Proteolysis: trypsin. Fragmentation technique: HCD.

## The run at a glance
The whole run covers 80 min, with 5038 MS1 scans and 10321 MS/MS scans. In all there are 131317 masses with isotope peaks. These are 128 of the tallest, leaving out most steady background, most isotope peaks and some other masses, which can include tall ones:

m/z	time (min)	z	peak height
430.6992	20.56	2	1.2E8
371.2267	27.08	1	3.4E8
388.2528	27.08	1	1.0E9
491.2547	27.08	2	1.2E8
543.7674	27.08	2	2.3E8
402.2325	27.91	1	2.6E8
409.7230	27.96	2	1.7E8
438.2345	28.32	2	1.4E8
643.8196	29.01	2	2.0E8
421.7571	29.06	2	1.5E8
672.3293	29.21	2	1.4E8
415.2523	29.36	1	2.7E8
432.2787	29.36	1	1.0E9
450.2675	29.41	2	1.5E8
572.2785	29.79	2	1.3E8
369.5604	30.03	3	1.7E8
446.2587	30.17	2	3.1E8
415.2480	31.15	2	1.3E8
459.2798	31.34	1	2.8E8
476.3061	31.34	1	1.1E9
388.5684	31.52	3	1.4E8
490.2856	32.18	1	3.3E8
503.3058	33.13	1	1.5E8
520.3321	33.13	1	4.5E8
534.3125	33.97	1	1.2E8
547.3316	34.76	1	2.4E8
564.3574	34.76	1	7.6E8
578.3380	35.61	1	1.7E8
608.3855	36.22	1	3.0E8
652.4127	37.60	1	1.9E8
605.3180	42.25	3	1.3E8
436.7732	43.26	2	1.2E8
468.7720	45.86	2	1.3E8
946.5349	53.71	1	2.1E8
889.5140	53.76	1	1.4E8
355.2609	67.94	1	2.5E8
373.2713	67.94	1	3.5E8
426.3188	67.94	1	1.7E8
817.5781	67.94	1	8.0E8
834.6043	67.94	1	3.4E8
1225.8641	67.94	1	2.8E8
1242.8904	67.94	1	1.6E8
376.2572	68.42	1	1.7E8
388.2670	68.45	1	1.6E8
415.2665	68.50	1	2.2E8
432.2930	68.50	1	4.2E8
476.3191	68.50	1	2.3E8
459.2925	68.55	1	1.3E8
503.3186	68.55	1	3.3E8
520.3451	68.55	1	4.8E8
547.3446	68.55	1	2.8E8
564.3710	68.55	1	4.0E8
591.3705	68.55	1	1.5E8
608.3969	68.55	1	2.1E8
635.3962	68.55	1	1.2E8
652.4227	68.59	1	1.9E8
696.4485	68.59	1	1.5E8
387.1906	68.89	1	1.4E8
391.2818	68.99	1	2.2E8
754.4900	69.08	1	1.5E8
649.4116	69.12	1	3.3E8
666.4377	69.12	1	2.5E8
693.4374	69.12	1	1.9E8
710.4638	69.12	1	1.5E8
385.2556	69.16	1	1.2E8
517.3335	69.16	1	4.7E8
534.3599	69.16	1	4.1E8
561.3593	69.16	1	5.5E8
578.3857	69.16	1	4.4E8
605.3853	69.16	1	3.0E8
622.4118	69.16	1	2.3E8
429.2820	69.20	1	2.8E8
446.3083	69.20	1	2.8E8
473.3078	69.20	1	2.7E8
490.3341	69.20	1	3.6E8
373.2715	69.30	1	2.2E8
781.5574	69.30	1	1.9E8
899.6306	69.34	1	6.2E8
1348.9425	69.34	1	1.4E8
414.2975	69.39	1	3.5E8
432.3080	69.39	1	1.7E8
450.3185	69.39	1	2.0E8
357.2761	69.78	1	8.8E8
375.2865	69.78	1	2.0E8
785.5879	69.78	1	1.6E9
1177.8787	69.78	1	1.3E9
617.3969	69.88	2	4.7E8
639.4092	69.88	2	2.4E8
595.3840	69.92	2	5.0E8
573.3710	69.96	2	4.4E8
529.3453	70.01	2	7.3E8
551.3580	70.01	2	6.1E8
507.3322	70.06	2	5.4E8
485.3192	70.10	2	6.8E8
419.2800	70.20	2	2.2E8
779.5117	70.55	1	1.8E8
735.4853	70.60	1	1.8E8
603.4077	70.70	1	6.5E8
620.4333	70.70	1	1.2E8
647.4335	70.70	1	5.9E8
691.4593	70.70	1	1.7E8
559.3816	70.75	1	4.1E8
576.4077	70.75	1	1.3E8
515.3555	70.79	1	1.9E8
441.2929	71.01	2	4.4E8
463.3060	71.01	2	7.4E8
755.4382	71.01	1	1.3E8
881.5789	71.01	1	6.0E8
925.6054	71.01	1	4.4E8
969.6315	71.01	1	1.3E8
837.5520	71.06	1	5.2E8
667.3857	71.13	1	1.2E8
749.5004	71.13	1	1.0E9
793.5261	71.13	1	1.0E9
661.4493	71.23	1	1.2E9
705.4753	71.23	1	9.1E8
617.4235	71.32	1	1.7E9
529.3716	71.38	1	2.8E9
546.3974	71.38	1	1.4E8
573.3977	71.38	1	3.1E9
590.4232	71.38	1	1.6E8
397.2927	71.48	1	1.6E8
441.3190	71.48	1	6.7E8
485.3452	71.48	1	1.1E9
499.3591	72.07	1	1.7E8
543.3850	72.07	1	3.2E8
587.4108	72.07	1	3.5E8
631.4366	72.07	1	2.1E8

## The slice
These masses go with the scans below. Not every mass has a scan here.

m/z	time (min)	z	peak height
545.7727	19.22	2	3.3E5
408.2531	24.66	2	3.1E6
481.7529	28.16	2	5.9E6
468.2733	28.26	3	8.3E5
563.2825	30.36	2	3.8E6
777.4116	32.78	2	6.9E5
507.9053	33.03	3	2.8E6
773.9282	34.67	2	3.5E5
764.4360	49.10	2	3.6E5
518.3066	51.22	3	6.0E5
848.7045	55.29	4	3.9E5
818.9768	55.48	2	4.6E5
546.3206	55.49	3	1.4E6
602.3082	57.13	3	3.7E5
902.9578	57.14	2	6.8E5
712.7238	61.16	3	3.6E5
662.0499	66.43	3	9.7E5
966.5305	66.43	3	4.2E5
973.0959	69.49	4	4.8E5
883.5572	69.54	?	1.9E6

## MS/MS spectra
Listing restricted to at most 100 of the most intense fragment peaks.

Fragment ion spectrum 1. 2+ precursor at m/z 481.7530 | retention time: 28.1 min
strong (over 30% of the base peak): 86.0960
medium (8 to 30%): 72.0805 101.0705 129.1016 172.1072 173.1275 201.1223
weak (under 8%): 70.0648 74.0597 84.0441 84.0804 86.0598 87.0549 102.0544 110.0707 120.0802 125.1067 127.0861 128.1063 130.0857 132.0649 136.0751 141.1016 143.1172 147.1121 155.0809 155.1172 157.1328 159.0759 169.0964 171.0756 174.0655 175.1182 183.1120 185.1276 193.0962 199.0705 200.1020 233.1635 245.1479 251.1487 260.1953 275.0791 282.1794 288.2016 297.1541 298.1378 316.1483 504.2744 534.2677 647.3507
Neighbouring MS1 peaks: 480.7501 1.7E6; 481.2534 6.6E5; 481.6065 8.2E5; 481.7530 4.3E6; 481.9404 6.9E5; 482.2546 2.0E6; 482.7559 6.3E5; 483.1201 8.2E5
Peak labels:
Imm-L/I	86.0960
a2	173.1275
y1-H2O	129.1016
b2	201.1223
Imm-K-NH3	84.0804
b3-H2O	298.1378
y5	534.2677
b3	316.1483
b2-H2O	183.1120
y1	147.1121
y1-NH3	130.0857
int(GGC(cam))	275.0791
y6	647.3507
y2	260.1953
Shortlist:
1) LSDLGGC(cam)IK (70%)

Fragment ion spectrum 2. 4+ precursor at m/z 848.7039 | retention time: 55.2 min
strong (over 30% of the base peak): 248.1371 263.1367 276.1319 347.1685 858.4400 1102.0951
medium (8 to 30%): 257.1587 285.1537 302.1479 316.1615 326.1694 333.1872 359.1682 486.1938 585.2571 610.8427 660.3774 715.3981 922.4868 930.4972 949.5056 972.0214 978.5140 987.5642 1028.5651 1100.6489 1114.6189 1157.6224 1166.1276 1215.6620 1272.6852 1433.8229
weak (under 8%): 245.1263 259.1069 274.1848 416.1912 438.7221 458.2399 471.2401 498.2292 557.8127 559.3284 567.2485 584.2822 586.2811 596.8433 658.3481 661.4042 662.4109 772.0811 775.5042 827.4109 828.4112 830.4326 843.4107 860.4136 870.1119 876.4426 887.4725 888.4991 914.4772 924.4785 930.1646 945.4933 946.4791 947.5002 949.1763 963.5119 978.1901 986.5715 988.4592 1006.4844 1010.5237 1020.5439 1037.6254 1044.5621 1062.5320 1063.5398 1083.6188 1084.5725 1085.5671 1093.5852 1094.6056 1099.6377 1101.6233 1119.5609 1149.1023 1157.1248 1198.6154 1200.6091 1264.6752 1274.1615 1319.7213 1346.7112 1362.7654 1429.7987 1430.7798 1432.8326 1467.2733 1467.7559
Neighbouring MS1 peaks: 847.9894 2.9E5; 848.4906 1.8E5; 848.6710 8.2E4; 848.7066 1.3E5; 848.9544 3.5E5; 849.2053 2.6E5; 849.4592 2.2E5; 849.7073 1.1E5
Peak labels:
a2	248.1371
b2	276.1319
b3	347.1685
y15(2+)	858.4400
y19(2+)	1102.0951
y20(2+)	1166.1276
y16(2+)	922.4868
y18(2+)	1028.5651
y17(2+)	972.0214
y20-NH3(2+)	1157.6224
y12(2+)	715.3981
int(PFN)	359.1682
y24(3+) isotope	930.4972
y25(3+) isotope	949.5056
y21(2+)	1215.6620
y3-NH3	316.1615
y3	333.1872
int(GPF)	302.1479
y22(2+)	1272.6852
y26(3+)	978.1901
y7	876.4426
y12	1429.7987
y25(3+)	949.1763
y7(2+)	438.7221
y20-H2O(2+)	1157.1248
y10-NH3	1200.6091
y2-NH3	245.1263
y8-NH3	988.4592
y19-NH3(2+)	1093.5852
y24(3+)	930.1646
b17(2+)	924.4785
y17-NH3(2+)	963.5119
b27(3+)	1020.5439
int(GPFN)	416.1912
int(PFNV)	458.2399
Shortlist:
1) (cam)-AFAISGPFNVQFLVKGNDVLVIEC(cam)NLRASR (70%)

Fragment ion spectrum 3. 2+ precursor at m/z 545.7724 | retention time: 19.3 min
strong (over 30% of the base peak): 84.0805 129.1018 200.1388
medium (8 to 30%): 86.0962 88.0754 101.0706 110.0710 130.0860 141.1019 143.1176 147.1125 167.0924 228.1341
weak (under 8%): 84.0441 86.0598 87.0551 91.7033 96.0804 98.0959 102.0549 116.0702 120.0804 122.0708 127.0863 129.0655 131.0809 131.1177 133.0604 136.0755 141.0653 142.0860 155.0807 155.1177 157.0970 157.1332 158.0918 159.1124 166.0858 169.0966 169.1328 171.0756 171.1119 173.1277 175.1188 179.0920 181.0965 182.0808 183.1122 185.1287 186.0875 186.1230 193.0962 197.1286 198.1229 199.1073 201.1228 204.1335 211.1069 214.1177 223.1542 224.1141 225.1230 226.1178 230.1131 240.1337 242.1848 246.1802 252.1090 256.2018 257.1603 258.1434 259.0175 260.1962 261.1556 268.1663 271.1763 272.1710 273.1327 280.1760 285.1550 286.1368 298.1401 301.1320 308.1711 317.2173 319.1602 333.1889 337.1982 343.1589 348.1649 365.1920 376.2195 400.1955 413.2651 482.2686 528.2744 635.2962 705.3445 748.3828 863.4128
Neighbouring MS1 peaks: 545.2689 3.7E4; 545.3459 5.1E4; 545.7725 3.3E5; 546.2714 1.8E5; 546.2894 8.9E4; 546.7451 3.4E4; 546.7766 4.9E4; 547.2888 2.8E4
Peak labels:
a1	129.1018
Imm-K-NH3	84.0805
a2	200.1388
Imm-L/I	86.0962
Imm-Q	101.0706
y1	147.1125
y1-NH3	130.0860
b2	228.1341
Imm-Q-NH3	84.0441
b3	343.1589
y6	635.2962
y2-NH3	258.1434
int(IS)	201.1228
int(IS-H2O)	183.1122
y8	863.4128
y7	748.3828
int(IS-CO)	173.1277
int(TQ)	230.1131
y3	376.2195
b1	157.0970
y2-H2O	257.1603
Shortlist:
1) (cam)-VADISGDTQK (70%)

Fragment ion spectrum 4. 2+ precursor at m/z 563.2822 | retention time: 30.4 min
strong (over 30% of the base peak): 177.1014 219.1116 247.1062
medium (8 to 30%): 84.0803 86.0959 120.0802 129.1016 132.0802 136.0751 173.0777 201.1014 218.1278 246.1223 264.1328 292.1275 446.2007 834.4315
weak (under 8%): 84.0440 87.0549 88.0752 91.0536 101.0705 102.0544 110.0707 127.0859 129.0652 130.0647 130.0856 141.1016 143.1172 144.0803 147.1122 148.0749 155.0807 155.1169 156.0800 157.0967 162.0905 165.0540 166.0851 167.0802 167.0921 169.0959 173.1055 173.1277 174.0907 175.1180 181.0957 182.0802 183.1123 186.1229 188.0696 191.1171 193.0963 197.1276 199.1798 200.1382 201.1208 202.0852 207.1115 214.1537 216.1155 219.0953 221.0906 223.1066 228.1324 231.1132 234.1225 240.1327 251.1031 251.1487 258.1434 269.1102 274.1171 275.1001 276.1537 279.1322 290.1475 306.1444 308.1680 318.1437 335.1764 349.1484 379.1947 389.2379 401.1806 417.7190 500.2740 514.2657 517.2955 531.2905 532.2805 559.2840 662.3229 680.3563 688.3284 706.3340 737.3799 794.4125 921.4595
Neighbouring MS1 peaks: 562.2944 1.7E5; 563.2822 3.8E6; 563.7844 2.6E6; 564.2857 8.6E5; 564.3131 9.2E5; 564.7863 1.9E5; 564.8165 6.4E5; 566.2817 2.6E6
Peak labels:
a1	177.1014
Imm-L/I	86.0959
Imm-F	120.0802
a2	264.1328
b2	292.1275
y7	834.4315
y1-H2O	129.1016
Imm-Y	136.0751
b4	446.2007
Imm-K-NH3	84.0803
y7(2+)	417.7190
y1	147.1122
y1-NH3	130.0856
y6	737.3799
Imm-E-H2O	84.0440
Imm-Q	101.0705
int(PGYQI)	559.2840
int(PGY)	318.1437
y2-H2O	258.1434
int(PGYQIE)	688.3284
y3	389.2379
Imm-E	102.0544
y2	276.1537
b2-H2O	274.1171
int(GYQ)	349.1484
y5	680.3563
y4-NH3	500.2740
y4	517.2955
y8	921.4595
Shortlist:
1) (cam)-FSPGYQIEK (85%)

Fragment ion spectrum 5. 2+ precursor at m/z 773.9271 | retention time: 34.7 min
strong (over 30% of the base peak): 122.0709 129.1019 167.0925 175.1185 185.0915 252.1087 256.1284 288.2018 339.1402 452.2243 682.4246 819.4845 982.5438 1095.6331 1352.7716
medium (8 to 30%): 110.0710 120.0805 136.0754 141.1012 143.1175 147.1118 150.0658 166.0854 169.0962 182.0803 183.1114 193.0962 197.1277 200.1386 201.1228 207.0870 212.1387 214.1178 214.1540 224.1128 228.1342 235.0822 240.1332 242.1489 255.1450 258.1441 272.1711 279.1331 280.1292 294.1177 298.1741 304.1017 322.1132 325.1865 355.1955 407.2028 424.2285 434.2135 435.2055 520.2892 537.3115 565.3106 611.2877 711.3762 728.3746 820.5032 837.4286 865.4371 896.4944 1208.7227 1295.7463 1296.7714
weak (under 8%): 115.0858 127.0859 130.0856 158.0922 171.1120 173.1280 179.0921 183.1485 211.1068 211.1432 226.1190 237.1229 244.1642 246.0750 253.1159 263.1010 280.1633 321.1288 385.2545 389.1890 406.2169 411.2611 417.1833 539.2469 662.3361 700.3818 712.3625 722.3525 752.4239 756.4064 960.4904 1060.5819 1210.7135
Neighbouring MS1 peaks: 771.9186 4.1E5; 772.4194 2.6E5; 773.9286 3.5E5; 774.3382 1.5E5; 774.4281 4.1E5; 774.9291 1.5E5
Peak labels:
y6	682.4246
a1	167.0925
y8	982.5438
y7	819.4845
y9	1095.6331
y12	1352.7716
b4	452.2243
int(PS)	185.0915
y1	175.1185
b2	252.1087
b3	339.1402
b4-H2O	434.2135
Imm-Y	136.0754
Imm-H	110.0710
y2	272.1711
b5	565.3106
y11	1295.7463
y2-NH3	255.1450
int(PSL)	298.1741
y10	1208.7227
int(GSI-H2O)	240.1332
b6	728.3746
a4	424.2285
a2	224.1128
int(SI)	201.1228
a5	537.3115
int(GSI)	258.1441
int(SI-H2O)	183.1114
b7	865.4371
int(SI-CO)	173.1280
int(PSLL)	411.2611
int(LP-CO)	183.1485
y3	385.2545
int(LP)	211.1432
y1-NH3	158.0922
b3-H2O	321.1288
int(PSL-H2O)	280.1633
a6	700.3818
Shortlist:
1) (cam)-HGSIIYHPSLLPR (70%)
2) (cam)-HGSIIYHPSILPR (10%)
3) H(cam)GSIIYHPSLLPR (10%)

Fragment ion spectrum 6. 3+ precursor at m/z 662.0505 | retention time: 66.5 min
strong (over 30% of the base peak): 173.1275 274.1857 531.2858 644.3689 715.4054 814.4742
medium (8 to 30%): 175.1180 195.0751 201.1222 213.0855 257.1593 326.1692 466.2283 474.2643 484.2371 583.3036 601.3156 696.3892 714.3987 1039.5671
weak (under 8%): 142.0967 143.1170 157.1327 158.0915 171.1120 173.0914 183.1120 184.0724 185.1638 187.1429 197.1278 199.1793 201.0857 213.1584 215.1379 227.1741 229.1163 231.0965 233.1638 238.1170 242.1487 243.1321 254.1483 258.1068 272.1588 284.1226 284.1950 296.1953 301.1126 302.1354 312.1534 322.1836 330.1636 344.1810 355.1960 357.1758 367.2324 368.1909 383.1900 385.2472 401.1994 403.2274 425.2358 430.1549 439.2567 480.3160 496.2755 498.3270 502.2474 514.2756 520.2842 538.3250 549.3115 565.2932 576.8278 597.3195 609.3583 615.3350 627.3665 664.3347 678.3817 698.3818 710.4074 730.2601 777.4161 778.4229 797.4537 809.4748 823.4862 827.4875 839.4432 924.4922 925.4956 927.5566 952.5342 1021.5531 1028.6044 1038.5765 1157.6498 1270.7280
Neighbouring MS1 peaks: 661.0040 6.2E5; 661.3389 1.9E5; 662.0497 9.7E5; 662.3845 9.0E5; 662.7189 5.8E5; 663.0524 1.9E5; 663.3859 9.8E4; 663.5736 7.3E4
Peak labels:
y5	531.2858
a2	173.1275
y2	274.1857
y7	715.4054
y8	814.4742
y6	644.3689
y1	175.1180
b2	201.1222
y4	474.2643
b7-H2O	696.3892
b5-H2O	484.2371
int(IET-H2O)	326.1692
b6-H2O	583.3036
int(ET-H2O)	213.0855
b7	714.3987
y2-NH3	257.1593
b6	601.3156
b10-H2O	1039.5671
y3	403.2274
int(GAE)	258.1068
b8-H2O	809.4748
y1-NH3	158.0915
b8	827.4875
y10	1028.6044
y9	927.5566
b3	330.1636
int(TL)	215.1379
int(LI-CO)	199.1793
b5	502.2474
int(AV)	171.1120
int(VL)	213.1584
int(TAV)	272.1588
int(TL-CO)	187.1429
int(VL-CO)	185.1638
b3-H2O	312.1534
y11	1157.6498
int(AVL)	284.1950
int(IE)	243.1321
int(VE)	229.1163
int(AV-CO)	143.1170
int(LI)	227.1741
int(ETA-H2O)	284.1226
int(VETA)	401.1994
y7-NH3	698.3818
int(TAV-H2O)	254.1483
b2-H2O	183.1120
int(ETA)	302.1354
int(ALG)	242.1487
int(IET)	344.1810
int(GAEV)	357.1758
int(ET)	231.0965
int(TL-H2O)	197.1278
y8-NH3	797.4537
int(TA)	173.0914
y12	1270.7280
int(AE)	201.0857
Shortlist:
1) TVETAVLIETLVALGAEVR (95%)

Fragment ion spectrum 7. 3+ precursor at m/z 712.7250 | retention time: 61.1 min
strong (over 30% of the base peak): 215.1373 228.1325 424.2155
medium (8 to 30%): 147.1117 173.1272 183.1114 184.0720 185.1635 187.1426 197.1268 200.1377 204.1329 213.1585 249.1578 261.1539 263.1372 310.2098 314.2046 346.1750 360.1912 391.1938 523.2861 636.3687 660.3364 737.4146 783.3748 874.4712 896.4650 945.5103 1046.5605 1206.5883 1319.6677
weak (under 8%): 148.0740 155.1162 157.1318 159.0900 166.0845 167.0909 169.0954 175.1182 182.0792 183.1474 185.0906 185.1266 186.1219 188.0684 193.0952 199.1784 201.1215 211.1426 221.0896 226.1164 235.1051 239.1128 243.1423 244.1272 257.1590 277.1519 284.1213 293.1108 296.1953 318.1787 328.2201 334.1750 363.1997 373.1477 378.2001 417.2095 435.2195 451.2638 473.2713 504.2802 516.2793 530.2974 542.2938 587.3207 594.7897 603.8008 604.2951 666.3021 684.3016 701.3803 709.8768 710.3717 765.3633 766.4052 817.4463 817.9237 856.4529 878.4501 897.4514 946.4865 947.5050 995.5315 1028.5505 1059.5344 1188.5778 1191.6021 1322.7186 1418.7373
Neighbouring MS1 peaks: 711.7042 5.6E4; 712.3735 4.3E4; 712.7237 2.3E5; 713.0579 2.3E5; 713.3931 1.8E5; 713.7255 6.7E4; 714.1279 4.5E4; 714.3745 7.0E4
Peak labels:
b2	228.1325
y4	424.2155
int(LT)	215.1373
y3	261.1539
a2	200.1377
b3	391.1938
y12	1319.6677
y8	874.4712
int(LT-CO)	187.1426
y11	1206.5883
int(VY)	263.1372
y7	737.4146
int(TLV)	314.2046
int(LTL-H2O)	310.2098
y5	523.2861
int(LV)	213.1585
y10	1046.5605
int(LV-CO)	185.1635
int(YL-CO)	249.1578
int(LT-H2O)	197.1268
y9	945.5103
y2	204.1329
y12(2+)	660.3364
int(YLT-H2O)	360.1912
y1	147.1117
y6	636.3687
b5-H2O	587.3207
y11(2+)	603.8008
y17-NH3(2+)	946.4865
int(YLT)	378.2001
y13	1418.7373
b18(2+)	995.5315
y2-H2O	186.1219
int(GY-CO)	193.0952
y14(2+)	766.4052
int(TLV-H2O)	296.1953
int(GY)	221.0896
y3-H2O	243.1423
int(YL)	277.1519
int(GYLT)	435.2195
y3-NH3	244.1272
a3	363.1997
int(GYL)	334.1750
y8-H2O	856.4529
y10-H2O	1028.5505
y13(2+)	709.8768
b4	504.2802
int(HT)	239.1128
y11-H2O(2+)	594.7897
int(LTL)	328.2201
y11-H2O	1188.5778
int(HTLV)	451.2638
Shortlist:
1) (cam)-LGYLTLVLC(cam)TAHTLVYGGK (70%)

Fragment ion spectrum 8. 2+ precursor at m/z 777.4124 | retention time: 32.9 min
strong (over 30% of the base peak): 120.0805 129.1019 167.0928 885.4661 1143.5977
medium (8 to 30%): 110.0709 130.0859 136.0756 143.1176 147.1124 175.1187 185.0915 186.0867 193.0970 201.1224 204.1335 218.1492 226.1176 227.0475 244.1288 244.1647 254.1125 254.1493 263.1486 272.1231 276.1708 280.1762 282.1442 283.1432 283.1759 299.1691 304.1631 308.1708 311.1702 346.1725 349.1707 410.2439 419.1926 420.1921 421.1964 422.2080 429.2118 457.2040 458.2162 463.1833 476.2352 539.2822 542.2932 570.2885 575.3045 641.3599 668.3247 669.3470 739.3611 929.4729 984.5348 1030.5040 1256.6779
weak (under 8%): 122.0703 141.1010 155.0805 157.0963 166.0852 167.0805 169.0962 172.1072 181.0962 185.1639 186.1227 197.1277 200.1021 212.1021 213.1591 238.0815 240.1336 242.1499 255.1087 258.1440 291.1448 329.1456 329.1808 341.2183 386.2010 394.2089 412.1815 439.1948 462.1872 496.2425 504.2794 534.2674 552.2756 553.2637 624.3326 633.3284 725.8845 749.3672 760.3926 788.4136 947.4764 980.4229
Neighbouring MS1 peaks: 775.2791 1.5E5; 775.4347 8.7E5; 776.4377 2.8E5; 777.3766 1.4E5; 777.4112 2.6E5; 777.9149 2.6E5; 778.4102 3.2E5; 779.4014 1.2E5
Peak labels:
y9	885.4661
y1-H2O	129.1019
b3	272.1231
int(VPG)	254.1493
int(VPGG)	311.1702
y1	147.1124
b5	457.2040
y10	984.5348
a3	244.1288
b6	570.2885
a6	542.2932
y1-NH3	130.0859
int(PGGVVE)	539.2822
y5	575.3045
y4	476.2352
b2	185.0915
b3-H2O	254.1125
a5	429.2118
int(GQL)	299.1691
y2	218.1492
y2-NH3	201.1224
y8-NH3(2+)	386.2010
int(PGG)	212.1021
b6-NH3	553.2637
a2	157.0963
b5-H2O	439.1948
b2-H2O	167.0805
b6-H2O	552.2756
y3-H2O	329.1808
b4	329.1456
y8	788.4136
int(QLV)	341.2183
Shortlist:
1) PSSGQLVPGGVVEEAK (99%)

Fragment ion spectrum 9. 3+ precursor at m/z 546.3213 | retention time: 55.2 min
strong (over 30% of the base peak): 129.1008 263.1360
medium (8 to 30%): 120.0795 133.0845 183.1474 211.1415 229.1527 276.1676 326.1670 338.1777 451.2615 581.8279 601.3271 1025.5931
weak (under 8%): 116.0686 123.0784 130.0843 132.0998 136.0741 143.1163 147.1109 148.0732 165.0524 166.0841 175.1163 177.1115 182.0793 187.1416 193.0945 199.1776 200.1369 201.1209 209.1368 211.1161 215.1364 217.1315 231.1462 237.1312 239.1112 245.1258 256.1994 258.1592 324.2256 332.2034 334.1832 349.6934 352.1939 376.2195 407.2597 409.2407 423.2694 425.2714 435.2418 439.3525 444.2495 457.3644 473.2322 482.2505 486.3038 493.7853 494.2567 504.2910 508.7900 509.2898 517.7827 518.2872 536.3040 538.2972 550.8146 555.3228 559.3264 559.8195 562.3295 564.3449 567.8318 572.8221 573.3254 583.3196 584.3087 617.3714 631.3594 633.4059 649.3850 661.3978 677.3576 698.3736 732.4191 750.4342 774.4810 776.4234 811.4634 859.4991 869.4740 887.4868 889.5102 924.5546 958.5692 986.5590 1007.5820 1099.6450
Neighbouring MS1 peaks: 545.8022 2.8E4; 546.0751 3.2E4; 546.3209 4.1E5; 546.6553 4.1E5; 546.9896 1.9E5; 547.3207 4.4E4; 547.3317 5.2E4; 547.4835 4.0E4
Peak labels:
y2	263.1360
int(PLD)	326.1670
Imm-F	120.0795
b5	601.3271
int(THV)	338.1777
int(ITHV)	451.2615
b2	276.1676
b9	1025.5931
b10(2+)	581.8279
b10-H2O(2+) isotope	573.3254
b9-H2O	1007.5820
y1	166.0841
int(ITH)	352.1939
int(PLITHV)	661.3978
int(FPLD)	473.2322
b10-H2O(2+)	572.8221
int(PLITH)	562.3295
b5-H2O	583.3196
b11(2+)	631.3594
b7	811.4634
b4	486.3038
int(PLDPLI)	649.3850
b2-H2O	258.1592
int(PLI)	324.2256
b8	924.5546
int(PLDPL)	536.3040
int(ITH-H2O)	334.1832
y3	376.2195
y1-H2O	148.0732
int(PLIT)	425.2714
y2-H2O	245.1258
b9-H2O(2+)	504.2910
b6(2+)	349.6934
b6	698.3736
Shortlist:
1) KFPLDPLITHVLPF (99%)

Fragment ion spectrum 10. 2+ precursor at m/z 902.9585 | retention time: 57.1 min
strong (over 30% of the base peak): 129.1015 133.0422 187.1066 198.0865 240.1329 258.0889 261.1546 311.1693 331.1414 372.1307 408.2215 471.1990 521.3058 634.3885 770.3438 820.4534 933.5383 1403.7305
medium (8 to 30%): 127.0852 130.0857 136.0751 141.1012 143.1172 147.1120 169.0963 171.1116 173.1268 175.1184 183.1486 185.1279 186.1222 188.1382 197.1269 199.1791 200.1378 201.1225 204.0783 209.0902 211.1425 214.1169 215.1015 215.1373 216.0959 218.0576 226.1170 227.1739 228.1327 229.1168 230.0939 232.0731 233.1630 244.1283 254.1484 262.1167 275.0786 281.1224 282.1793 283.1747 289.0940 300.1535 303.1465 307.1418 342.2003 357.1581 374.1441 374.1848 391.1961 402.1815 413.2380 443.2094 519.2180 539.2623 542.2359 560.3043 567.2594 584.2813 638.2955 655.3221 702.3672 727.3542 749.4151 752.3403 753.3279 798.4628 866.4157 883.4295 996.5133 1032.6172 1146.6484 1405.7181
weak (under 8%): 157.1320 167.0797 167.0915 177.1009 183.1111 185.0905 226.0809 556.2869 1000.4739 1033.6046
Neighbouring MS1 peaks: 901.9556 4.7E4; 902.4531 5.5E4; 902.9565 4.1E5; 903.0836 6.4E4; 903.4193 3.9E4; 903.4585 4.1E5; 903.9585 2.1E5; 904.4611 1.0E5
Peak labels:
b3	331.1414
int(PC(cam)NV)	471.1990
y2	261.1546
Imm-C(cam)	133.0422
y1-H2O	129.1015
y3	408.2215
int(PC(cam)N)	372.1307
y12	1403.7305
y4	521.3058
y8	933.5383
y7	820.4534
y5	634.3885
int(GC(cam)A)	289.0940
b2	171.1116
a2	143.1172
y6	749.4151
y10	1146.6484
int(PC(cam)NVI)	584.2813
y1	147.1120
y2-NH3	244.1283
int(IAD)	300.1535
a3	303.1465
int(IADI)	413.2380
int(PC(cam)NVIA)	655.3221
y1-NH3	130.0857
y12(2+)	702.3672
y3-NH3	391.1961
int(DIL)	342.2003
a4	374.1848
b4	402.1815
Shortlist:
1) IGC(cam)APC(cam)NVIADILFNK (99%)

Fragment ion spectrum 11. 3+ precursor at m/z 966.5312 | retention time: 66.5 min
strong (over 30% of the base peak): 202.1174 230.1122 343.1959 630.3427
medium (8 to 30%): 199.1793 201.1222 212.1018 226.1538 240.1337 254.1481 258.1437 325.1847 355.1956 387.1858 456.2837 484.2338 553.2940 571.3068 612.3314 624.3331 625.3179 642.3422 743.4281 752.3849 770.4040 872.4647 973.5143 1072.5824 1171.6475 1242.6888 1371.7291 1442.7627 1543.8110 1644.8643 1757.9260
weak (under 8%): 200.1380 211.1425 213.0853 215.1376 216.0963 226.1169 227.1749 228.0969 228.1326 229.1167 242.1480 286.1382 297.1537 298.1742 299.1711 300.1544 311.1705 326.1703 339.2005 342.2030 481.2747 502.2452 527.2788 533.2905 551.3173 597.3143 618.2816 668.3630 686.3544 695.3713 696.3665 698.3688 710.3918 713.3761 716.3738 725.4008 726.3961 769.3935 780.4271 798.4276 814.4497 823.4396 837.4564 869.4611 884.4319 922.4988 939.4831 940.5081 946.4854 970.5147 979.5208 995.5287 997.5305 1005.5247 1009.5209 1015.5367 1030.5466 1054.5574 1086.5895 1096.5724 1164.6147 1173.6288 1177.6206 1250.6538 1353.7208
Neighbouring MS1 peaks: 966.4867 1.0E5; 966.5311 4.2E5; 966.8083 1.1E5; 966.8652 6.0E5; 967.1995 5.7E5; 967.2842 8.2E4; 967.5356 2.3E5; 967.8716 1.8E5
Peak labels:
b2	230.1122
y5	630.3427
a2	202.1174
b3	343.1959
y9	1072.5824
b5	571.3068
y8	973.5143
b2-H2O	212.1018
y15	1644.8643
y6	743.4281
y2-H2O	258.1437
y11	1242.6888
y10	1171.6475
y5-H2O	612.3314
y12	1371.7291
y14	1543.8110
b5-H2O	553.2940
b6-H2O	624.3331
y13	1442.7627
int(PK)	226.1538
y7	872.4647
b8-H2O	752.3849
b3-H2O	325.1847
b4	456.2837
b6	642.3422
int(LL-CO)	199.1793
int(SL)	201.1222
int(PKE)	355.1956
y3-H2O	387.1858
y16	1757.9260
int(PKEE)	484.2338
b8	770.4040
int(AGV)	228.1326
int(LL)	227.1749
int(AAGV)	299.1711
int(IP)	211.1425
int(LD)	229.1167
b7	713.3761
b10	940.5081
int(LLD)	342.2030
b9	869.4611
y9-H2O	1054.5574
y12-H2O	1353.7208
int(LT)	215.1376
y6-NH3	726.3961
y4	533.2905
b10-H2O	922.4988
y18(2+)	979.5208
y18-H2O(2+)	970.5147
b11-H2O	1009.5209
b7-H2O	695.3713
int(LDA)	300.1544
Shortlist:
1) (cam)-TALLDAAGVASLLTTAEAVVTEIPKEEK (75%)

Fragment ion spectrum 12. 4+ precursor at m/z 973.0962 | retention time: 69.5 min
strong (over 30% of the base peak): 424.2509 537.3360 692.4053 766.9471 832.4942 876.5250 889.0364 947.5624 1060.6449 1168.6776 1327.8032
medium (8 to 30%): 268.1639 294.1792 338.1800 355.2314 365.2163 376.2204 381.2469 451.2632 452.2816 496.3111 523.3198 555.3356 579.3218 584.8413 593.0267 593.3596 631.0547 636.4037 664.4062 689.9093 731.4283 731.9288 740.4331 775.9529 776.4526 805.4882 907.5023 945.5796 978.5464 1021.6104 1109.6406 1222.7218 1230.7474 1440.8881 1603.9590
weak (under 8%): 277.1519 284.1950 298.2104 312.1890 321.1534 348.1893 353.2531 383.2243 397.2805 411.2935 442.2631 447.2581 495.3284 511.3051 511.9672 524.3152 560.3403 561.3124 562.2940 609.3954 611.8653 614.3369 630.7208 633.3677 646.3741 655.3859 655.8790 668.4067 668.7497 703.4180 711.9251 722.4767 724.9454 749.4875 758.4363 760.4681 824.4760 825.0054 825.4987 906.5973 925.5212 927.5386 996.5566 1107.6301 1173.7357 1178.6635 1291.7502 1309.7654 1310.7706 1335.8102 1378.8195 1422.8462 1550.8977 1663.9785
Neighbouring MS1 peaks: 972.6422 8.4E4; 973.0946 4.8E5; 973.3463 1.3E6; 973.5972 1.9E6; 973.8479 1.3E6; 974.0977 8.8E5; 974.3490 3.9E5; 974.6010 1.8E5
Peak labels:
b14-H2O(2+)	766.9471
y12	1327.8032
b10	1168.6776
b15(2+)	832.4942
y8	947.5624
b5-H2O	537.3360
y7	876.5250
b4-H2O	424.2509
y5	692.4053
y9	1060.6449
b16(2+)	889.0364
y4	579.3218
b3	355.2314
y2	338.1800
b13-H2O(2+) isotope	731.9288
y6	805.4882
b13-H2O(2+)	731.4283
int(LPG)	268.1639
int(PIT-H2O)	294.1792
b9	1021.6104
int(LPGI)	381.2469
b14(2+) isotope	776.4526
int(PGILAA)	523.3198
b17(2+)	945.5796
b14(2+)	775.9529
y3	451.2632
int(PGILA)	452.2816
y14	1603.9590
y11	1230.7474
y12(2+)	664.4062
b12(2+)	689.9093
int(LVY)	376.2204
int(PITAL)	496.3111
b13(2+)	740.4331
b10(2+)	584.8413
y13	1440.8881
int(PITALI)	609.3954
int(ALI)	298.2104
b4	442.2631
int(PNRVF)	614.3369
int(PIT)	312.1890
b12	1378.8195
b11(2+)	633.3677
b9(2+)	511.3051
y12-NH3	1310.7706
int(PITA)	383.2243
int(ALV)	284.1950
y10	1173.7357
y2-NH3	321.1534
int(ALIL)	411.2935
int(ALVY)	447.2581
y4-H2O	561.3124
b15	1663.9785
b14	1550.8977
y4-NH3	562.2940
int(YL)	277.1519
int(LALV)	397.2805
Shortlist:
1) (cam)-LAISIPNRVFPITALILLALVYLPGILAAILQLYR (70%)

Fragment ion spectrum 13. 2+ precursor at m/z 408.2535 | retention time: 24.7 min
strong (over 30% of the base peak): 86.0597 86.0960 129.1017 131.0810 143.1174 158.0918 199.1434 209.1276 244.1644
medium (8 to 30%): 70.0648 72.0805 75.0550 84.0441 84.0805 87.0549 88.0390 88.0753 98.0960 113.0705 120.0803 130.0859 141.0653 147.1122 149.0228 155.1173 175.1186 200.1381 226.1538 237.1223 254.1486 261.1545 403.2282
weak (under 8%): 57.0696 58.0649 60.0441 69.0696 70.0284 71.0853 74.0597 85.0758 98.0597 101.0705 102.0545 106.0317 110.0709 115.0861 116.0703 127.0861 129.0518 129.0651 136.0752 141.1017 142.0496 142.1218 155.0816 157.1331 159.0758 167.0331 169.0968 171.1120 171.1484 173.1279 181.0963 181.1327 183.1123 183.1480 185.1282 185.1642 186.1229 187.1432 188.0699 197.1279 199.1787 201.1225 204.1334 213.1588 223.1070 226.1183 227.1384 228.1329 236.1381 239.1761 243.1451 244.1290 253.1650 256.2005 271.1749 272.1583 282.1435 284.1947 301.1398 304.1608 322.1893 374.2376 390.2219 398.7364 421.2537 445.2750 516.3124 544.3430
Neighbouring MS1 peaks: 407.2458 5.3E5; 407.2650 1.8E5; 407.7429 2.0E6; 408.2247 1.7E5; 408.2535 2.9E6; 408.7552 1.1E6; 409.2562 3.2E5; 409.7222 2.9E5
Peak labels:
Imm-L/I	86.0960
a2	244.1644
y1-H2O	129.1017
a1	131.0810
Imm-V	72.0805
Imm-K-NH3	84.0805
y1-NH3	130.0859
y2	261.1545
Imm-N	87.0549
y1	147.1122
b2-H2O	254.1486
b2	272.1583
y4	445.2750
y5	544.3430
Imm-T	74.0597
y2-NH3	244.1290
y3	374.2376
int(IVA)	284.1947
y2-H2O	243.1451
b1	159.0758
Shortlist:
1) (cam)-TIVAINK (75%)

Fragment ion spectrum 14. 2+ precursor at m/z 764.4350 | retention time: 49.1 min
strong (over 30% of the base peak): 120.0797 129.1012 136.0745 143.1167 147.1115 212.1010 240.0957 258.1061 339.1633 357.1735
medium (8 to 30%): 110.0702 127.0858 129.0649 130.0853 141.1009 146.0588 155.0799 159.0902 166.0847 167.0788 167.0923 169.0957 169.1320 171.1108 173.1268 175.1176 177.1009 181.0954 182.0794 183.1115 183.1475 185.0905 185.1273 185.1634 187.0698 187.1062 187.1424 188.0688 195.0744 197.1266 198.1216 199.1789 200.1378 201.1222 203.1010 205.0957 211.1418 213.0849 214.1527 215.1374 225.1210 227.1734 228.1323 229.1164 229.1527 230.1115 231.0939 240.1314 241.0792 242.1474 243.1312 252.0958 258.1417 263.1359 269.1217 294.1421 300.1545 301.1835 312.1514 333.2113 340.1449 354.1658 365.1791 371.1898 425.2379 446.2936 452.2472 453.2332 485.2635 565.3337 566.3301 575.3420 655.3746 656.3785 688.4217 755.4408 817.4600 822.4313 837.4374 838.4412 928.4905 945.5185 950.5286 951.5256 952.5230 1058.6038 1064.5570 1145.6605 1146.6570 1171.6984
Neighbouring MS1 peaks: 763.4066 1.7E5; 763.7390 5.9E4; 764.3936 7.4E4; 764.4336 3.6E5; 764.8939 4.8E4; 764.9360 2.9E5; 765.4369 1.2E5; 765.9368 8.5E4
Peak labels:
y1-H2O	129.1012
b2-H2O	240.0957
b2	258.1061
b3-H2O	339.1633
b3	357.1735
y1	147.1115
b3-NH3	340.1449
y1-NH3	130.0853
b2-NH3	241.0792
a2	230.1115
y9	1058.6038
y4	446.2936
b4-H2O	452.2472
y3	333.2113
y2-NH3	229.1527
y7	817.4600
y8	945.5185
y8-NH3	928.4905
b4-NH3	453.2332
b7-H2O	822.4313
y6	688.4217
int(LQE)	371.1898
y10	1171.6984
b9-H2O	1064.5570
y5	575.3420
b5-H2O	565.3337
Shortlist:
1) QEVILQELELSVK (99%)

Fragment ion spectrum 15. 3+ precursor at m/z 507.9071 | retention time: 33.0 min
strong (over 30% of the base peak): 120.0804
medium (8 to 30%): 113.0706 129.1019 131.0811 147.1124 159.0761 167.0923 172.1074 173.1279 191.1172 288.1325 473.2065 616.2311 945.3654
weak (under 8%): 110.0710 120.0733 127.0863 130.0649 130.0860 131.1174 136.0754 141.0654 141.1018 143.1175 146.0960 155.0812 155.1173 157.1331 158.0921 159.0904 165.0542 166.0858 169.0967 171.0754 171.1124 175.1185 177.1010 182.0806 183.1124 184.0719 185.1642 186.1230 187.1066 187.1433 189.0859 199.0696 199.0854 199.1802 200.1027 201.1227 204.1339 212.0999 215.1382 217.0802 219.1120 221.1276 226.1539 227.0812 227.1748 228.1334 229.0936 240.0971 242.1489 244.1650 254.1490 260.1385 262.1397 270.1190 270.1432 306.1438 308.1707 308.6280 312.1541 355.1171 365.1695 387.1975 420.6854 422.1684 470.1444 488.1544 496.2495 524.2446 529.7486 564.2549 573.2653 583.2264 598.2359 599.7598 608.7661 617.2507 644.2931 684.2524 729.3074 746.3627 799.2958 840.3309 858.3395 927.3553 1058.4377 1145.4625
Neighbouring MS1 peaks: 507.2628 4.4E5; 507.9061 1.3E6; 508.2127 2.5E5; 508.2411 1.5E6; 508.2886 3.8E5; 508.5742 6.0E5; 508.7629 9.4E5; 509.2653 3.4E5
Peak labels:
Imm-F	120.0804
int(SL-CO)	173.1279
a2	131.0811
int(FA-CO)	191.1172
y1-H2O	129.1019
b2	159.0761
b3-H2O	288.1325
y1	147.1124
y7(2+)	473.2065
int(SL)	201.1227
y1-NH3	130.0860
int(FA)	219.1120
y3	422.1684
y9(2+)	573.2653
b2-H2O	141.0654
Imm-H	110.0710
b3	306.1438
int(LH(cam))	308.1707
int(SELH(cam))	524.2446
int(H(cam)C(cam))	355.1171
y8(2+)	529.7486
int(SE)	217.0802
y5(2+)	365.1695
int(SL-H2O)	183.1124
int(H(cam)C(cam)D)	470.1444
y2	262.1397
int(SE-CO)	189.0859
int(LH(cam)C(cam)D)	583.2264
y4-H2O	598.2359
y6-H2O(2+)	420.6854
y4(2+)	308.6280
int(SE-H2O)	199.0696
y9-H2O(2+)	564.2549
Shortlist:
1) GTFASLSELH(cam)C(cam)DK (75%)

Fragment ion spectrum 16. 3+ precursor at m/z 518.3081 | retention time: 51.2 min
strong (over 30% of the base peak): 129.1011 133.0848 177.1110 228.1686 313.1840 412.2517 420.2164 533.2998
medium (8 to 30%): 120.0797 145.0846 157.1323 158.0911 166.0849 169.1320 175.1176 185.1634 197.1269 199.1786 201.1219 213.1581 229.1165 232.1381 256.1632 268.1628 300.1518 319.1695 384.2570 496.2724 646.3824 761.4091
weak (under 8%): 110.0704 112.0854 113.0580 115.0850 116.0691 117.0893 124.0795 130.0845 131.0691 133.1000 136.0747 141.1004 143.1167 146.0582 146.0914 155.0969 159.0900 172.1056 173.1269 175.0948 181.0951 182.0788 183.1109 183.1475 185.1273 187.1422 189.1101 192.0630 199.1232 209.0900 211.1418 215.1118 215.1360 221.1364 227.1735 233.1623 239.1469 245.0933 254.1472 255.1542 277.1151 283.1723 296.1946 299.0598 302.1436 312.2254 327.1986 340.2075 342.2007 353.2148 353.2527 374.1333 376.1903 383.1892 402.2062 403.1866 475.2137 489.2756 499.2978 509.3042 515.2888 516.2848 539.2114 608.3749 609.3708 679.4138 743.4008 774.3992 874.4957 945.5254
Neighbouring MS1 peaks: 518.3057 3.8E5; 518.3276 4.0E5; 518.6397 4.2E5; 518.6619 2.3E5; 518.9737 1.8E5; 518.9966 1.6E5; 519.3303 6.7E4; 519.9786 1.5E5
Peak labels:
b3	313.1840
y4	420.2164
y5	533.2998
b4	412.2517
a2	228.1686
a1	129.1011
b2	256.1632
y7	761.4091
y6	646.3824
int(PVALD)	496.2724
y3	319.1695
y1	175.1176
a4	384.2570
int(LD)	229.1165
int(PVA)	268.1628
int(VP-CO)	169.1320
int(VP)	197.1269
int(ALD)	300.1518
int(LD-CO)	201.1219
y1-NH3	158.0911
int(AL-CO)	157.1323
int(LI-CO)	199.1786
y2	232.1381
b6	608.3749
int(AL)	185.1273
y3-NH3	302.1436
b7	679.4138
y2-NH3	215.1118
b5	509.3042
y4-NH3	403.1866
y8	874.4957
y5-H2O	515.2888
y9	945.5254
int(VPV)	296.1946
int(VGVP)	353.2148
int(LI)	227.1735
int(LDL)	342.2007
int(IT)	215.1360
y4-H2O	402.2062
y7-H2O	743.4008
Imm-R-NH3	112.0854
int(IT-CO)	187.1422
int(GVP)	254.1472
Shortlist:
1) (cam)-VVGVPVALDLITSGR (75%)

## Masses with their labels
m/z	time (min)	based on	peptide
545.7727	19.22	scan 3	(cam)-VADISGDTQK (uncertain)
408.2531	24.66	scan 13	(cam)-TIVAINK (uncertain)
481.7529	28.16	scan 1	LSDLGGC(cam)IK (uncertain)
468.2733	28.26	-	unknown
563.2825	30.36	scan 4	(cam)-FSPGYQIEK
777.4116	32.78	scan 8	PSSGQLVPGGVVEEAK
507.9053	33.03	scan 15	GTFASLSELH(cam)C(cam)DK (uncertain)
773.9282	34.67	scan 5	(cam)-HGSIIYHPSLLPR (site uncertain)
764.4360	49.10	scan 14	QEVILQELELSVK
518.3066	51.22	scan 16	(cam)-VVGVPVALDLITSGR (uncertain)
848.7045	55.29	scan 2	(cam)-AFAISGPFNVQFLVKGNDVLVIEC(cam)NLRASR (uncertain)
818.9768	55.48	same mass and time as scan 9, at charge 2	KFPLDPLITHVLPF
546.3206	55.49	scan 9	KFPLDPLITHVLPF
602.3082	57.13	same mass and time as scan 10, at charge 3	IGC(cam)APC(cam)NVIADILFNK
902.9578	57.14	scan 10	IGC(cam)APC(cam)NVIADILFNK
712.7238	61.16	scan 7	(cam)-LGYLTLVLC(cam)TAHTLVYGGK (uncertain)
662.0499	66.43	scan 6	TVETAVLIETLVALGAEVR
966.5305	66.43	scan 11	(cam)-TALLDAAGVASLLTTAEAVVTEIPKEEK (uncertain)
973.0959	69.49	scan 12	(cam)-LAISIPNRVFPITALILLALVYLPGILAAILQLYR (uncertain)
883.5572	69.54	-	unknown